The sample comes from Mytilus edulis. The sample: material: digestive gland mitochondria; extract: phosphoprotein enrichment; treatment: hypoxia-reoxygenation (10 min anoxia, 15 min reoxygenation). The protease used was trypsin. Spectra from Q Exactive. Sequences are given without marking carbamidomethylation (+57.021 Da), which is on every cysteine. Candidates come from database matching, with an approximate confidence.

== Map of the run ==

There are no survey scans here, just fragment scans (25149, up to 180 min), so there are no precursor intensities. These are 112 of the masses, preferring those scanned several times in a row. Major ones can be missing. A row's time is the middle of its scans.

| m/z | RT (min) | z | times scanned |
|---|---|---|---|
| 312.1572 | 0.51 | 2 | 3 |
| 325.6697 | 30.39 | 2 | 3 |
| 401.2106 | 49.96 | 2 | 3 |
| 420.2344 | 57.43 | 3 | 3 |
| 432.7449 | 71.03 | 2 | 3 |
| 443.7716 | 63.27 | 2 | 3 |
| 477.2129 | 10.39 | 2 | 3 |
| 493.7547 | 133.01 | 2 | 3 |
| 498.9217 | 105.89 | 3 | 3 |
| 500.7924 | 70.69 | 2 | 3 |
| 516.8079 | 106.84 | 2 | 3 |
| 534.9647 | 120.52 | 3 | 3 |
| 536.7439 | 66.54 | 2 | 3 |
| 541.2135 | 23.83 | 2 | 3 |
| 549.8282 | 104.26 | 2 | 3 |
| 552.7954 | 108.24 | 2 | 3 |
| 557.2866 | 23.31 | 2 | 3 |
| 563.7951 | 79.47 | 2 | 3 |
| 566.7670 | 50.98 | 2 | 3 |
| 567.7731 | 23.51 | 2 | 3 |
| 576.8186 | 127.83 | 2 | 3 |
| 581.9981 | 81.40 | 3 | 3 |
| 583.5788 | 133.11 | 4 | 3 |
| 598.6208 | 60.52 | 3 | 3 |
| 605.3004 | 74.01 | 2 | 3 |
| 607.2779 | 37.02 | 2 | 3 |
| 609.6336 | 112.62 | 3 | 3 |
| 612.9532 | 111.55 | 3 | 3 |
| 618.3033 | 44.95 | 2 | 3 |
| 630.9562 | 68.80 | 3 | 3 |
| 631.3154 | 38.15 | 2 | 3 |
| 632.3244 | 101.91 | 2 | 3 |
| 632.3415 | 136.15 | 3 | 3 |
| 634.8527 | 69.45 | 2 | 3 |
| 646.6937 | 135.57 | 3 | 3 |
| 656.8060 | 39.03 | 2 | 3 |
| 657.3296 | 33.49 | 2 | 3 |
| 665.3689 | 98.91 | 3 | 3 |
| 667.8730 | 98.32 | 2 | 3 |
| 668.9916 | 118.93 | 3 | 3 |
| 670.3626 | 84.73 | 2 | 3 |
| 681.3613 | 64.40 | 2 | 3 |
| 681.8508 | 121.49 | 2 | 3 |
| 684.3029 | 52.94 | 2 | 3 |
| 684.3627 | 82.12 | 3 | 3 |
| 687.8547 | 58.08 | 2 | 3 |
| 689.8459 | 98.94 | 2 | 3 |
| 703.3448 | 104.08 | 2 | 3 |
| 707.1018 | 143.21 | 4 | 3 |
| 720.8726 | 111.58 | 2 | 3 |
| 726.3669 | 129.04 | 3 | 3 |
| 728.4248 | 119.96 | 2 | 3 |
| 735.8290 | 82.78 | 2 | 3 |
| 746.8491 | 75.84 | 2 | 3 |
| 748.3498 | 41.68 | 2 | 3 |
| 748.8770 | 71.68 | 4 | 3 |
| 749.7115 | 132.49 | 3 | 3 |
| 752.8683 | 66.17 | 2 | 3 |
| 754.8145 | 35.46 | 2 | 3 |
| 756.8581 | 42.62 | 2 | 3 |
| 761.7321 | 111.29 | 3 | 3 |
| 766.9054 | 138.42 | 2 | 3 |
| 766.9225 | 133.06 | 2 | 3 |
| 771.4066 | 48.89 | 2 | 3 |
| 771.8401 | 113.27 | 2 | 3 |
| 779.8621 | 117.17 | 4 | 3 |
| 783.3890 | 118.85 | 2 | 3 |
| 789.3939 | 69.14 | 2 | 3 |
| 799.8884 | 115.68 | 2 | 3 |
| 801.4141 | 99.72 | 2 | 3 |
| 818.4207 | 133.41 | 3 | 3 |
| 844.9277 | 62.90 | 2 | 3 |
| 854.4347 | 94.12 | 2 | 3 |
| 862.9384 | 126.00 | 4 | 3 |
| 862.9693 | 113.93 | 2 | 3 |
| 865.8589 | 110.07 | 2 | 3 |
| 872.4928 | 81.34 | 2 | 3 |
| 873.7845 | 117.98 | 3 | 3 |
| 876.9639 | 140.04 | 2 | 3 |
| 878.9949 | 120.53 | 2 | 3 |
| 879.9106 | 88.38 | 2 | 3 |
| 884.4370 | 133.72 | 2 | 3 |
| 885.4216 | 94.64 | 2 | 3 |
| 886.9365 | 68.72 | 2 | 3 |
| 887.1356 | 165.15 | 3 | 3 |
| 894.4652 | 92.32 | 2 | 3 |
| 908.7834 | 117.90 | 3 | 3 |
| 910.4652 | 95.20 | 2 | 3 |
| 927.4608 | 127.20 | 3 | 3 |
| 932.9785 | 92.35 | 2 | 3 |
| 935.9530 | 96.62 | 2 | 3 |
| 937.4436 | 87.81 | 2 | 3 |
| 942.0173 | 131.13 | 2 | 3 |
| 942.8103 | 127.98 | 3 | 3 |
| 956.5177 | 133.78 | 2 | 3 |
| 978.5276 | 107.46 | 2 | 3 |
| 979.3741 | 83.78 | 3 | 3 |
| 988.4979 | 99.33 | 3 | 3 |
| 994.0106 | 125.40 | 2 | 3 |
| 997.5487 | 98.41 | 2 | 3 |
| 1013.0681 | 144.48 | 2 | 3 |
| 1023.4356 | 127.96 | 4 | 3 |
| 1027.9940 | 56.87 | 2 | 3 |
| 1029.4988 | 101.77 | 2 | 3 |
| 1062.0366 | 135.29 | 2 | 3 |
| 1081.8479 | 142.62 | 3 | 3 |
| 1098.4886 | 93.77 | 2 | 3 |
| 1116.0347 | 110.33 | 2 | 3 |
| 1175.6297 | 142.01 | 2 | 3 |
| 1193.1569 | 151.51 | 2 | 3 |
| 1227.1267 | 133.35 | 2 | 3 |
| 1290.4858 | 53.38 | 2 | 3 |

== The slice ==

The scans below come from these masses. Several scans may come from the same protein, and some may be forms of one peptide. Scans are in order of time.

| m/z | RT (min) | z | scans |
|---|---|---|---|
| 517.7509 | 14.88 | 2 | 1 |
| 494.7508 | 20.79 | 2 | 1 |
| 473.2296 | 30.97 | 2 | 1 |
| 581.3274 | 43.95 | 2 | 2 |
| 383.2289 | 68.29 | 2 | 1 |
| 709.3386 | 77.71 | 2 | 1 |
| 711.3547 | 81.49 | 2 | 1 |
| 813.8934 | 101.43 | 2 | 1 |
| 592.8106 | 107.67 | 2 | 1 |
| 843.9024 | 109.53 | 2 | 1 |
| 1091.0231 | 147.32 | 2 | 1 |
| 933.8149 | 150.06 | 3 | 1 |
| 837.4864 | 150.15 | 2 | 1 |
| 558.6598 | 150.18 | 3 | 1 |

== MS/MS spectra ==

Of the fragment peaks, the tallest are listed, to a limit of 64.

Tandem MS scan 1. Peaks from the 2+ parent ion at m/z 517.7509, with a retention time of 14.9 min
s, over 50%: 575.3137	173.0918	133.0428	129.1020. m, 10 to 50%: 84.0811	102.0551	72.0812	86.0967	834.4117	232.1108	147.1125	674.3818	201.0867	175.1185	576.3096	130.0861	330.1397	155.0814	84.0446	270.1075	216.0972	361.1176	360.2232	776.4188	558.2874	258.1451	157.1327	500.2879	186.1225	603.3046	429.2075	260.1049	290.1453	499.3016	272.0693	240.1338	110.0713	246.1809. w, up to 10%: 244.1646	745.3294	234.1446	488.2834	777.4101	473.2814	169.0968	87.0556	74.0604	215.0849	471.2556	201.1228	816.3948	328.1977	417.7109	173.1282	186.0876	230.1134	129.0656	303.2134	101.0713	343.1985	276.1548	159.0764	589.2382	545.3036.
Leading candidate: AECVSQNVK
Probability correct: 0.99
Source protein: CYRIA/CYRIB Rac1 binding domain-containing protein (MEDL_13095, A0A8S3QVK3)
Peak annotations: 72.08 imm(V), 84.04 imm(E-H2O), 84.08 imm(K-NH3), 87.06 imm(N), 101.07 imm(Q), 102.06 imm(E), 129.10 y1-H2O, 130.09 y1-NH3, 133.04 imm(C(cam)), 147.11 y1, 173.09 a2, 201.09 b2, 246.18 y2, 330.14 internal SQN, 343.20 y3-NH3, 360.22 y3, 361.12 b3, 417.71 y7++, 429.21 internal VSQN, 471.26 y4-NH3, 488.28 y4, 558.29 y5-NH3, 575.31 y5, 674.38 y6, 816.39 y7-H2O, 834.41 y7

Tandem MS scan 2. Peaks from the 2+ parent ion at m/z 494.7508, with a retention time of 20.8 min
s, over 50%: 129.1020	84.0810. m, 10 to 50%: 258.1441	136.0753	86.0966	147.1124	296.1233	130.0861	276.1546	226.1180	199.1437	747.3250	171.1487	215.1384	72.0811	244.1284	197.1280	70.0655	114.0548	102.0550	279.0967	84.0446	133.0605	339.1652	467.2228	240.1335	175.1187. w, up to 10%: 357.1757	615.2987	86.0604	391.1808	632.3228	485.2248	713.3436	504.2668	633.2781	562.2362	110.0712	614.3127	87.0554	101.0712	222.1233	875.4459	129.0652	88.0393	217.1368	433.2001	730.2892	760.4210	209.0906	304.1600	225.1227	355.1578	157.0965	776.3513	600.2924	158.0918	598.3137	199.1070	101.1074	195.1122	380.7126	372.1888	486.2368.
Leading candidate: (ac)-ADKQIDEK
Probability correct: 0.99
Source protein: Uncharacterized protein (MEDL_38907, A0A8S3T4K1)
Peak annotations: 84.04 imm(E-H2O), 84.08 imm(K-NH3), 86.06 a1, 86.10 imm(L/I), 88.04 imm(D), 101.07 imm(Q), 101.11 imm(K), 102.06 imm(E), 114.05 b1, 129.10 y1-H2O, 130.09 y1-NH3, 147.11 y1, 258.14 y2-H2O, 276.15 y2, 339.17 b3-H2O, 357.18 b3, 372.19 internal DKQ, 380.71 y6++, 391.18 y3, 467.22 b4-H2O, 486.24 parent-NH3++, 504.27 y4, 598.31 b5, 614.31 y5-H2O, 615.30 y5-NH3, 632.32 y5, 713.34 b6, 760.42 y6, 875.45 y7

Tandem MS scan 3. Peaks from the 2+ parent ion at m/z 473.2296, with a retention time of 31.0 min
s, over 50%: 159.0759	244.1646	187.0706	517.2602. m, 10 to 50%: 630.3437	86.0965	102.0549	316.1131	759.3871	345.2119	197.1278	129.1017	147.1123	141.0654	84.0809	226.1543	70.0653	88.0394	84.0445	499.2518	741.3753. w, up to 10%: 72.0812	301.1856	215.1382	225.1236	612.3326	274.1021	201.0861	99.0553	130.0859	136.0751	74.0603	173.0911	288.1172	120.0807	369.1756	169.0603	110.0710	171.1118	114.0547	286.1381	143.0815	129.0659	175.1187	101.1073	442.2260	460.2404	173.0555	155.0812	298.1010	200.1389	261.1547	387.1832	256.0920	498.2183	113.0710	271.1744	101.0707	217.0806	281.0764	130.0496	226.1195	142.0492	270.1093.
Leading candidate: DAEIGDTPK
Probability correct: 0.99
Source protein: Uncharacterized protein (MEDL_38907, A0A8S3T4K1)
Peak annotations: 70.07 imm(P), 74.06 imm(T), 84.04 imm(E-H2O), 84.08 imm(K-NH3), 86.10 imm(L/I), 88.04 a1, 101.11 imm(K), 102.05 imm(E), 129.10 y1-H2O, 130.09 y1-NH3, 147.11 y1, 159.08 a2, 169.06 b2-H2O, 171.11 internal IG, 173.06 internal GD, 173.09 internal AE-CO, 187.07 b2, 201.09 internal AE, 217.08 internal DT, 226.15 y2-H2O, 244.16 y2, 256.09 internal GDT-H2O, 274.10 internal GDT, 286.14 internal IGD, 288.12 a3, 298.10 b3-H2O, 316.11 b3, 345.21 y3, 387.18 internal IGDT, 442.23 y4-H2O, 460.24 y4, 499.25 y5-H2O, 517.26 y5, 612.33 y6-H2O, 630.34 y6, 741.38 y7-H2O, 759.39 y7

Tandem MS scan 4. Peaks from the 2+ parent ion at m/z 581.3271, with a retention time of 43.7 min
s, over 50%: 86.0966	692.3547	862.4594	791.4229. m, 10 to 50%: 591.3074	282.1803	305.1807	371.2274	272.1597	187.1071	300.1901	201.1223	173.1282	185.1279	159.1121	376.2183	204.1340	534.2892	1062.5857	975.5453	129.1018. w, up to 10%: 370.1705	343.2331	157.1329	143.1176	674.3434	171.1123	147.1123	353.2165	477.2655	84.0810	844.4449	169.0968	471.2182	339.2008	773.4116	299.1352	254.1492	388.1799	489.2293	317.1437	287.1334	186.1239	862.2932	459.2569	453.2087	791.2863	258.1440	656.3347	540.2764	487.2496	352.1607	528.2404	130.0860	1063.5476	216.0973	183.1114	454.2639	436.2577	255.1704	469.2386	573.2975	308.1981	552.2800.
Leading candidate: VSIAVTGGTATGK
Probability correct: 0.99
Source protein: Uncharacterized protein (MEDL_38907, A0A8S3T4K1)
Peak annotations: 84.08 imm(K-NH3), 86.10 imm(L/I), 129.10 y1-H2O, 130.09 y1-NH3, 143.12 internal AV-CO, 147.11 y1, 157.13 internal IA-CO, 159.11 a2, 169.10 b2-H2O, 171.11 internal AV, 173.13 internal SI-CO, 183.11 internal SI-H2O, 185.13 internal IA, 186.12 y2-H2O, 187.11 b2, 201.12 internal SI, 204.13 y2, 216.10 internal TGG, 254.15 internal SIA-H2O, 258.14 internal VTG, 272.16 internal SIA, 282.18 b3-H2O, 287.13 internal GGTA, 300.19 b3, 305.18 y3, 317.14 internal TGGT, 343.23 a4, 353.22 b4-H2O, 371.23 b4, 376.22 y4, 459.26 y5-H2O, 477.27 y5, 534.29 y6, 573.30 y7-H2O, 591.31 y7, 674.34 y8-H2O, 692.35 y8, 773.41 y9-H2O, 791.42 y9, 844.44 y10-H2O, 862.46 y10, 975.55 y11

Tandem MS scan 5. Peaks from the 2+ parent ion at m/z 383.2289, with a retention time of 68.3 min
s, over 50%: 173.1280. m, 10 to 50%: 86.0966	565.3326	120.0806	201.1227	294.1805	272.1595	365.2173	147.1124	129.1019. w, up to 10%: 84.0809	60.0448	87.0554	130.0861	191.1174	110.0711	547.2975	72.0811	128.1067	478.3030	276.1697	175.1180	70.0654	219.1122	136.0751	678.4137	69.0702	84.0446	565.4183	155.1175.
Leading candidate: SLSLAFK
Probability correct: 0.99
Source protein: Uncharacterized protein (MEDL_38907, A0A8S3T4K1)
Peak annotations: 60.04 a1, 84.08 imm(K-NH3), 86.10 imm(L/I), 120.08 imm(F), 129.10 y1-H2O, 130.09 y1-NH3, 147.11 y1, 173.13 a2, 191.12 internal AF-CO, 201.12 b2, 219.11 internal AF, 272.16 internal SLA, 276.17 y2-H2O, 294.18 y2, 365.22 y3, 478.30 y4, 565.33 y5, 678.41 y6

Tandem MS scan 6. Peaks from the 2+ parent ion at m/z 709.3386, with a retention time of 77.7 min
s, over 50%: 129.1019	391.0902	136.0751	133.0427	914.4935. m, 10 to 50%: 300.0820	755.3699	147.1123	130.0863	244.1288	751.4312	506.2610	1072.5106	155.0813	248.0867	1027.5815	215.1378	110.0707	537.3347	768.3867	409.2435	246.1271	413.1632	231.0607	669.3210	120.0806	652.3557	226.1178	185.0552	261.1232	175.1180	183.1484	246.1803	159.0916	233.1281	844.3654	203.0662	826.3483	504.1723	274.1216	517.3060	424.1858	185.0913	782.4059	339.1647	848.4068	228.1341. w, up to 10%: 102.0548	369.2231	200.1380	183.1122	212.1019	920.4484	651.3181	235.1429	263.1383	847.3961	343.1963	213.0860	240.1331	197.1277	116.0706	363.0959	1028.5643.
Leading candidate: DDCLYVDKYVK
Probability correct: 0.99
Source protein: Cytochrome b-c1 complex subunit 7 (C3S6, B6CMN2)
Peak annotations: 129.10 y1-H2O, 130.09 y1-NH3, 133.04 imm(C(cam)), 136.08 imm(Y), 147.11 y1, 203.07 a2, 231.06 b2, 246.18 y2, 343.20 internal VDK, 363.10 a3, 391.09 b3, 409.24 y3, 504.17 b4, 506.26 internal YVDK, 537.33 y4, 751.43 y6, 914.49 y7, 1027.58 y8

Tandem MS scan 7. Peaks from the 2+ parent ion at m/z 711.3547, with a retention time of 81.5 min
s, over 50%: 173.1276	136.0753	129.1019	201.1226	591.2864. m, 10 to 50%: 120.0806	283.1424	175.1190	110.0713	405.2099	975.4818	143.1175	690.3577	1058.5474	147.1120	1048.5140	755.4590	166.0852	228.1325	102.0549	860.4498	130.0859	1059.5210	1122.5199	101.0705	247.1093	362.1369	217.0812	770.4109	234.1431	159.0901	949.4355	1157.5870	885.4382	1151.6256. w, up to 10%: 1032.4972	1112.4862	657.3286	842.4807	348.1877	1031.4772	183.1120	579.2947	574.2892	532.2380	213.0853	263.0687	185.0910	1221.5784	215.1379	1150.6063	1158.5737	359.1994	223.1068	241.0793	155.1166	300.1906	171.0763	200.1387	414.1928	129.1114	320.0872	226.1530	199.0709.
Leading candidate: TVVM(ox)DGLVWGNSK
Probability correct: 0.99
Source protein: EEF1D (MEDL_4208, A0A8S3Q0I9)
Peak annotations: 129.10 y1-H2O, 130.09 y1-NH3, 147.11 y1, 159.09 imm(W), 173.13 a2, 183.11 b2-H2O, 201.12 b2, 234.14 y2, 300.19 b3, 320.09 internal M(ox)DG, 348.19 y3, 362.14 internal VM(ox)D, 405.21 y4, 591.29 y5, 690.36 y6, 860.45 y8, 975.48 y9, 1122.52 y10, 1157.59 y11-CH4SO, 1221.58 y11

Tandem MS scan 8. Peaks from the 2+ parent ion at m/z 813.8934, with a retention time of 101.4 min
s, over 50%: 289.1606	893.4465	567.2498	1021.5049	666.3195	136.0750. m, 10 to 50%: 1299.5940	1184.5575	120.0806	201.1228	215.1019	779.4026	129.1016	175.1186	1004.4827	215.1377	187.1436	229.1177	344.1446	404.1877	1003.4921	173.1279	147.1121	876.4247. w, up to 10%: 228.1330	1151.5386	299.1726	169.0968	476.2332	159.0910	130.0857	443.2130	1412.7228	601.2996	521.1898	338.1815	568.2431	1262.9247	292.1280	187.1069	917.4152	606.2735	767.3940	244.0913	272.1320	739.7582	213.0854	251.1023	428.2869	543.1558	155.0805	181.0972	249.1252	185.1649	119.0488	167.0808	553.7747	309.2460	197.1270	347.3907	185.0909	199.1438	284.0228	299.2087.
Leading candidate: VDLDYQNLVYDNR
Probability correct: 0.99
Source protein: Uncharacterized protein (MEDL_38907, A0A8S3T4K1)
Peak annotations: 136.08 imm(Y), 175.12 y1, 187.11 a2, 201.12 internal DL-CO, 215.10 b2, 228.13 internal NL, 229.12 internal DL, 272.13 y2-NH3, 289.16 y2, 292.13 internal YQ, 344.14 internal DLD, 404.19 y3, 443.21 b4, 567.25 y4, 606.27 b5, 666.32 y5, 779.40 y6, 876.42 y7-NH3, 893.45 y7, 1003.49 y8-H2O, 1004.48 y8-NH3, 1021.50 y8, 1184.56 y9, 1299.59 y10

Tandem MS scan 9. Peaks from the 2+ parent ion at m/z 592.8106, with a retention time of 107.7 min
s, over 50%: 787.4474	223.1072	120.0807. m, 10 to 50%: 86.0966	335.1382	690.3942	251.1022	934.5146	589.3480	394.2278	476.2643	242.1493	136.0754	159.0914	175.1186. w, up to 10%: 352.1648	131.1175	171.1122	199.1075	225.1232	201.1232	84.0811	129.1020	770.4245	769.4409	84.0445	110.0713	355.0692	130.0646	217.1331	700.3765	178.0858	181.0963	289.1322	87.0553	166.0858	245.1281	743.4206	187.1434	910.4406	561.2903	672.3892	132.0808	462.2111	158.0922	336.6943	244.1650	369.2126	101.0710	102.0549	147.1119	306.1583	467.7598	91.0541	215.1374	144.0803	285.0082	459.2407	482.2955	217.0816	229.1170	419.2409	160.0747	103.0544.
Leading candidate: SYFPTLGLMR
Probability correct: 0.99
Source protein: Cytochrome b-c1 complex subunit 7 (C3S6, B6CMN2)
Peak annotations: 86.10 imm(L/I), 120.08 imm(F), 136.08 imm(Y), 158.09 y1-NH3, 171.11 internal LG, 175.12 y1, 181.10 internal PT-H2O, 187.14 internal TL-CO, 199.11 internal PT, 215.14 internal TL, 217.13 internal FP-CO, 223.11 a2, 245.13 internal FP, 251.10 b2, 289.13 y2-NH3, 306.16 y2, 336.69 y6-H2O++, 369.21 internal PTLG, 394.23 y7++, 419.24 y3, 459.24 y4-NH3, 467.76 y8++, 476.26 y4, 482.30 internal PTLGL, 589.35 y5, 672.39 y6-H2O, 690.39 y6, 769.44 y7-H2O, 770.42 y7-NH3, 787.45 y7, 934.51 y8

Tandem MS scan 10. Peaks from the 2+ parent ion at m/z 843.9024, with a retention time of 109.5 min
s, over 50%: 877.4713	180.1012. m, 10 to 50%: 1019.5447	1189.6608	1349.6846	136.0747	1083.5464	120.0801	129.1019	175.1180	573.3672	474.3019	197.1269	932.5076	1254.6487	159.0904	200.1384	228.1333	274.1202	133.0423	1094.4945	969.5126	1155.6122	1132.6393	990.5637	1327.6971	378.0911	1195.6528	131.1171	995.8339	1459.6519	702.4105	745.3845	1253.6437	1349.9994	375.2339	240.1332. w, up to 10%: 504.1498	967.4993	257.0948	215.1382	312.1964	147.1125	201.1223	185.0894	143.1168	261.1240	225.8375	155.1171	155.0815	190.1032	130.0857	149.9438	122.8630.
Leading candidate: LCCGLSM(ox)FEVVLSR
Probability correct: 0.99
Source protein: CYRIA/CYRIB Rac1 binding domain-containing protein (MEDL_13095, A0A8S3QVK3)
Peak annotations: 120.08 imm(F), 133.04 imm(C(cam)), 175.12 y1, 274.12 b2, 375.23 y3, 474.30 y4, 573.37 y5, 702.41 y6, 1019.54 y9-CH4SO, 1083.55 y9, 1253.64 y11, 1254.65 y11 iso1, 1349.68 y12-CH4SO

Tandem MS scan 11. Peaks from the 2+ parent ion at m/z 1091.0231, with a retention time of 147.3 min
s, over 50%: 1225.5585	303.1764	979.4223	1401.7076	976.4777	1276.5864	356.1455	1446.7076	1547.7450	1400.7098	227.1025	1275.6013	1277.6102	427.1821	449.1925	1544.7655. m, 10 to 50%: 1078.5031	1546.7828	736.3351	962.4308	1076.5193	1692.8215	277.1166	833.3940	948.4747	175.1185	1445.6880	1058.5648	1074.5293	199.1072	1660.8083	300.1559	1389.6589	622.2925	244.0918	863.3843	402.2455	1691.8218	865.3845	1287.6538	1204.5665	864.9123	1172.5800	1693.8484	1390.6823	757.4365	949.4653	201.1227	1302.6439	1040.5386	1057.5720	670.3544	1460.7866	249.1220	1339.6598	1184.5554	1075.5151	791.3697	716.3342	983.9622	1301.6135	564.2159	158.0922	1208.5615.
Leading candidate: FEAGDITGIAELEGLVDCNR at M+2
Probability correct: 0.99
Source protein: CYRIA/CYRIB Rac1 binding domain-containing protein (MEDL_13095, A0A8S3QVK3)
Peak annotations: 158.09 y1-NH3, 175.12 y1, 249.12 a2, 277.12 b2, 449.19 y3, 564.22 y4, 716.33 b7-H2O, 791.37 b8, 833.39 y7, 962.43 y8, 1075.52 y9, 1076.52 y9 iso1, 1204.57 y10, 1275.60 y11, 1445.69 y13, 1546.78 y14

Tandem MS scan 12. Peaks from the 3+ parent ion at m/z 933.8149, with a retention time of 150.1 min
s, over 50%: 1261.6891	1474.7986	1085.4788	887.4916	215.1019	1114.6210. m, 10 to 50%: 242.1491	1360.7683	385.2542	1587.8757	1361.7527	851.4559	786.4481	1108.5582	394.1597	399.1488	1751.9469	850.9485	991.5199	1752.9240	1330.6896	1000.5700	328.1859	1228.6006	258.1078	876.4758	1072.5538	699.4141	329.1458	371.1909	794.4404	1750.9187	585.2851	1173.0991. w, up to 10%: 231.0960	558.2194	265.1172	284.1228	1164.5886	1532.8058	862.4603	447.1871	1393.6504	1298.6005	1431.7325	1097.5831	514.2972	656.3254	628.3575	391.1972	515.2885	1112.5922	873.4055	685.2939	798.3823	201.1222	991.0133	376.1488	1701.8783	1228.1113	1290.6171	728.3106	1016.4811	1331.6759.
Leading candidate: DVLQEAYTEYLNVFNITSGKEPIR
Probability correct: 0.99
Source protein: Uncharacterized protein (MEDL_38907, A0A8S3T4K1)
Peak annotations: 215.10 b2, 231.10 internal TE, 242.15 internal LQ, 258.11 internal QE, 265.12 internal YT, 328.19 b3, 329.15 internal QEA, 371.19 internal LQE, 376.15 internal YTE-H2O, 385.25 y3, 391.20 internal YLN, 394.16 internal YTE, 514.30 y4, 585.29 b5, 656.33 b6, 699.41 y6, 786.45 y7, 794.44 y14++, 887.49 y8, 991.01 y17++, 1000.57 y9, 1072.55 y18++, 1097.58 y10-NH3, 1114.62 y10, 1228.11 y21-NH3++, 1261.69 y11, 1360.77 y12, 1474.80 y13, 1587.88 y14

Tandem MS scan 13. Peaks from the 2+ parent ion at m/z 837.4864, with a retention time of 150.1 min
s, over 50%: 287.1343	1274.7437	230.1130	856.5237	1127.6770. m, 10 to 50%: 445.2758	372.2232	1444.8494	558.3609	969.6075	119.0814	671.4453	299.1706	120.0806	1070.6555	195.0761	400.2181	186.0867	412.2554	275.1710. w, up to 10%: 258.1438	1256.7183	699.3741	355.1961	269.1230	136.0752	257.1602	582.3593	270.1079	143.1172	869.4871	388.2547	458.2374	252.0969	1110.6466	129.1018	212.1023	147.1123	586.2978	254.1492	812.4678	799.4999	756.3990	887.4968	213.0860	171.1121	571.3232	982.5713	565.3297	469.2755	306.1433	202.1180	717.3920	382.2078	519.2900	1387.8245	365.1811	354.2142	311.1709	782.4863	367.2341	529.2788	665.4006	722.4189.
Leading candidate: TQGIFGTIGQLLGLQK
Probability correct: 0.99
Source protein: Cytochrome b-c1 complex subunit 7 (C3S6, B6CMN2)
Peak annotations: 120.08 imm(F), 129.10 y1-H2O, 143.12 internal GI-CO, 147.11 y1, 171.11 internal GI, 186.09 internal QG, 202.12 a2, 212.10 b2-H2O, 213.09 b2-NH3, 230.11 b2, 257.16 y2-H2O, 258.14 y2-NH3, 269.12 b3-H2O, 270.11 b3-NH3, 275.17 y2, 287.13 b3, 299.17 internal QGI, 306.14 internal FGT, 372.22 a4, 382.21 b4-H2O, 388.25 y3, 400.22 b4, 412.26 internal IGQL, 445.28 y4, 529.28 b5-H2O, 558.36 y5, 586.30 b6-H2O, 671.45 y6, 799.50 y7, 856.52 y8, 969.61 y9, 1070.66 y10, 1110.65 y11-NH3, 1127.68 y11, 1274.74 y12, 1387.82 y13, 1444.85 y14

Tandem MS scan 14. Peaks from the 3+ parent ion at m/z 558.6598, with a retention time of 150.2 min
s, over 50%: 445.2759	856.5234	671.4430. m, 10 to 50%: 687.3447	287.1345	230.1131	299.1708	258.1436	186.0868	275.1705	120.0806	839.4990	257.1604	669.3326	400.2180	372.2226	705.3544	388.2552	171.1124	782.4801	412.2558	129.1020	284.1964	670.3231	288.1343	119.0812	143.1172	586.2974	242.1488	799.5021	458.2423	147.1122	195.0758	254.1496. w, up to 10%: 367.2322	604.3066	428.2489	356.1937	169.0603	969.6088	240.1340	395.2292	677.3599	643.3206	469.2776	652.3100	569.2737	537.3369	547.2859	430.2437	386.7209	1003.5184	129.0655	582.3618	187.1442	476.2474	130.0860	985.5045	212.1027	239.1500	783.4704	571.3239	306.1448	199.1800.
Same neutral mass as scan 13, at another charge and at about the same time. Shared peaks include that scan's y1, y2, y3, y4, y6, y7, y8 and y9.
Leading candidate: TQGIFGTIGQLLGLQK
Probability correct: 0.99
Source protein: Cytochrome b-c1 complex subunit 7 (C3S6, B6CMN2)
Peak annotations: 120.08 imm(F), 129.10 y1-H2O, 130.09 y1-NH3, 143.12 internal GI-CO, 147.11 y1, 171.11 internal GI, 186.09 internal QG, 212.10 b2-H2O, 230.11 b2, 242.15 internal QL, 257.16 y2-H2O, 258.14 y2-NH3, 275.17 y2, 284.20 internal LLG, 287.13 b3, 288.13 internal FGT-H2O, 299.17 internal QGI, 306.14 internal FGT, 372.22 a4, 388.26 y3, 400.22 b4, 412.26 internal IGQL, 428.25 y4-NH3, 445.28 y4, 547.29 b5, 586.30 b6-H2O, 604.31 b6, 671.44 y6, 677.36 a7, 687.34 b7-H2O, 705.35 b7, 782.48 y7-NH3, 799.50 y7, 839.50 y8-NH3, 856.52 y8, 969.61 y9, 985.50 b10-H2O, 1003.52 b10

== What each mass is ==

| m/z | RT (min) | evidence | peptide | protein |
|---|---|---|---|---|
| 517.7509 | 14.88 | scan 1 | AECVSQNVK | CYRIA/CYRIB Rac1 binding domain-containing protein (A0A8S3QVK3) |
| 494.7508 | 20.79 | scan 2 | (ac)-ADKQIDEK | Uncharacterized protein (A0A8S3T4K1) |
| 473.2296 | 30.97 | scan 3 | DAEIGDTPK | Uncharacterized protein (A0A8S3T4K1) |
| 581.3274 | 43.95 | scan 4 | VSIAVTGGTATGK | Uncharacterized protein (A0A8S3T4K1) |
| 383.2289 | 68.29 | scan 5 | SLSLAFK | Uncharacterized protein (A0A8S3T4K1) |
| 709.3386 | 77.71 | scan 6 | DDCLYVDKYVK | C3S6 |
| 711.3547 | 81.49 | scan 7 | TVVM(ox)DGLVWGNSK | EEF1D (A0A8S3Q0I9) |
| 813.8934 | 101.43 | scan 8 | VDLDYQNLVYDNR | Uncharacterized protein (A0A8S3T4K1) |
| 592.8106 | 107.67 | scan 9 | SYFPTLGLMR | C3S6 |
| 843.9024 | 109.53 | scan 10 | LCCGLSM(ox)FEVVLSR | CYRIA/CYRIB Rac1 binding domain-containing protein (A0A8S3QVK3) |
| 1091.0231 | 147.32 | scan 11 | FEAGDITGIAELEGLVDCNR at M+2 | CYRIA/CYRIB Rac1 binding domain-containing protein (A0A8S3QVK3) |
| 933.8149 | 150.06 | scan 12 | DVLQEAYTEYLNVFNITSGKEPIR | Uncharacterized protein (A0A8S3T4K1) |
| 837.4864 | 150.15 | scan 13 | TQGIFGTIGQLLGLQK | C3S6 |
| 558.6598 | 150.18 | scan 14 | TQGIFGTIGQLLGLQK | C3S6 |

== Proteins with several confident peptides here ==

- Scans 1, 10 and 11: 3 peptides of CYRIA/CYRIB Rac1 binding domain-containing protein (MEDL_13095, A0A8S3QVK3). These scans cover residues 977-985, 1035-1054 and 1343-1356 of its 1511 residues.
- Scans 2, 3, 4, 5, 8 and 12: 6 peptides of Uncharacterized protein (MEDL_38907, A0A8S3T4K1). These scans cover residues 2-9, 40-52, 79-91, 129-137, 181-187 and 197-220 of its 313 residues.
- Scans 6, 9, 13 and 14: 3 peptides of Cytochrome b-c1 complex subunit 7 (C3S6, B6CMN2). These scans cover residues 19-39 and 111-126 of its 130 residues.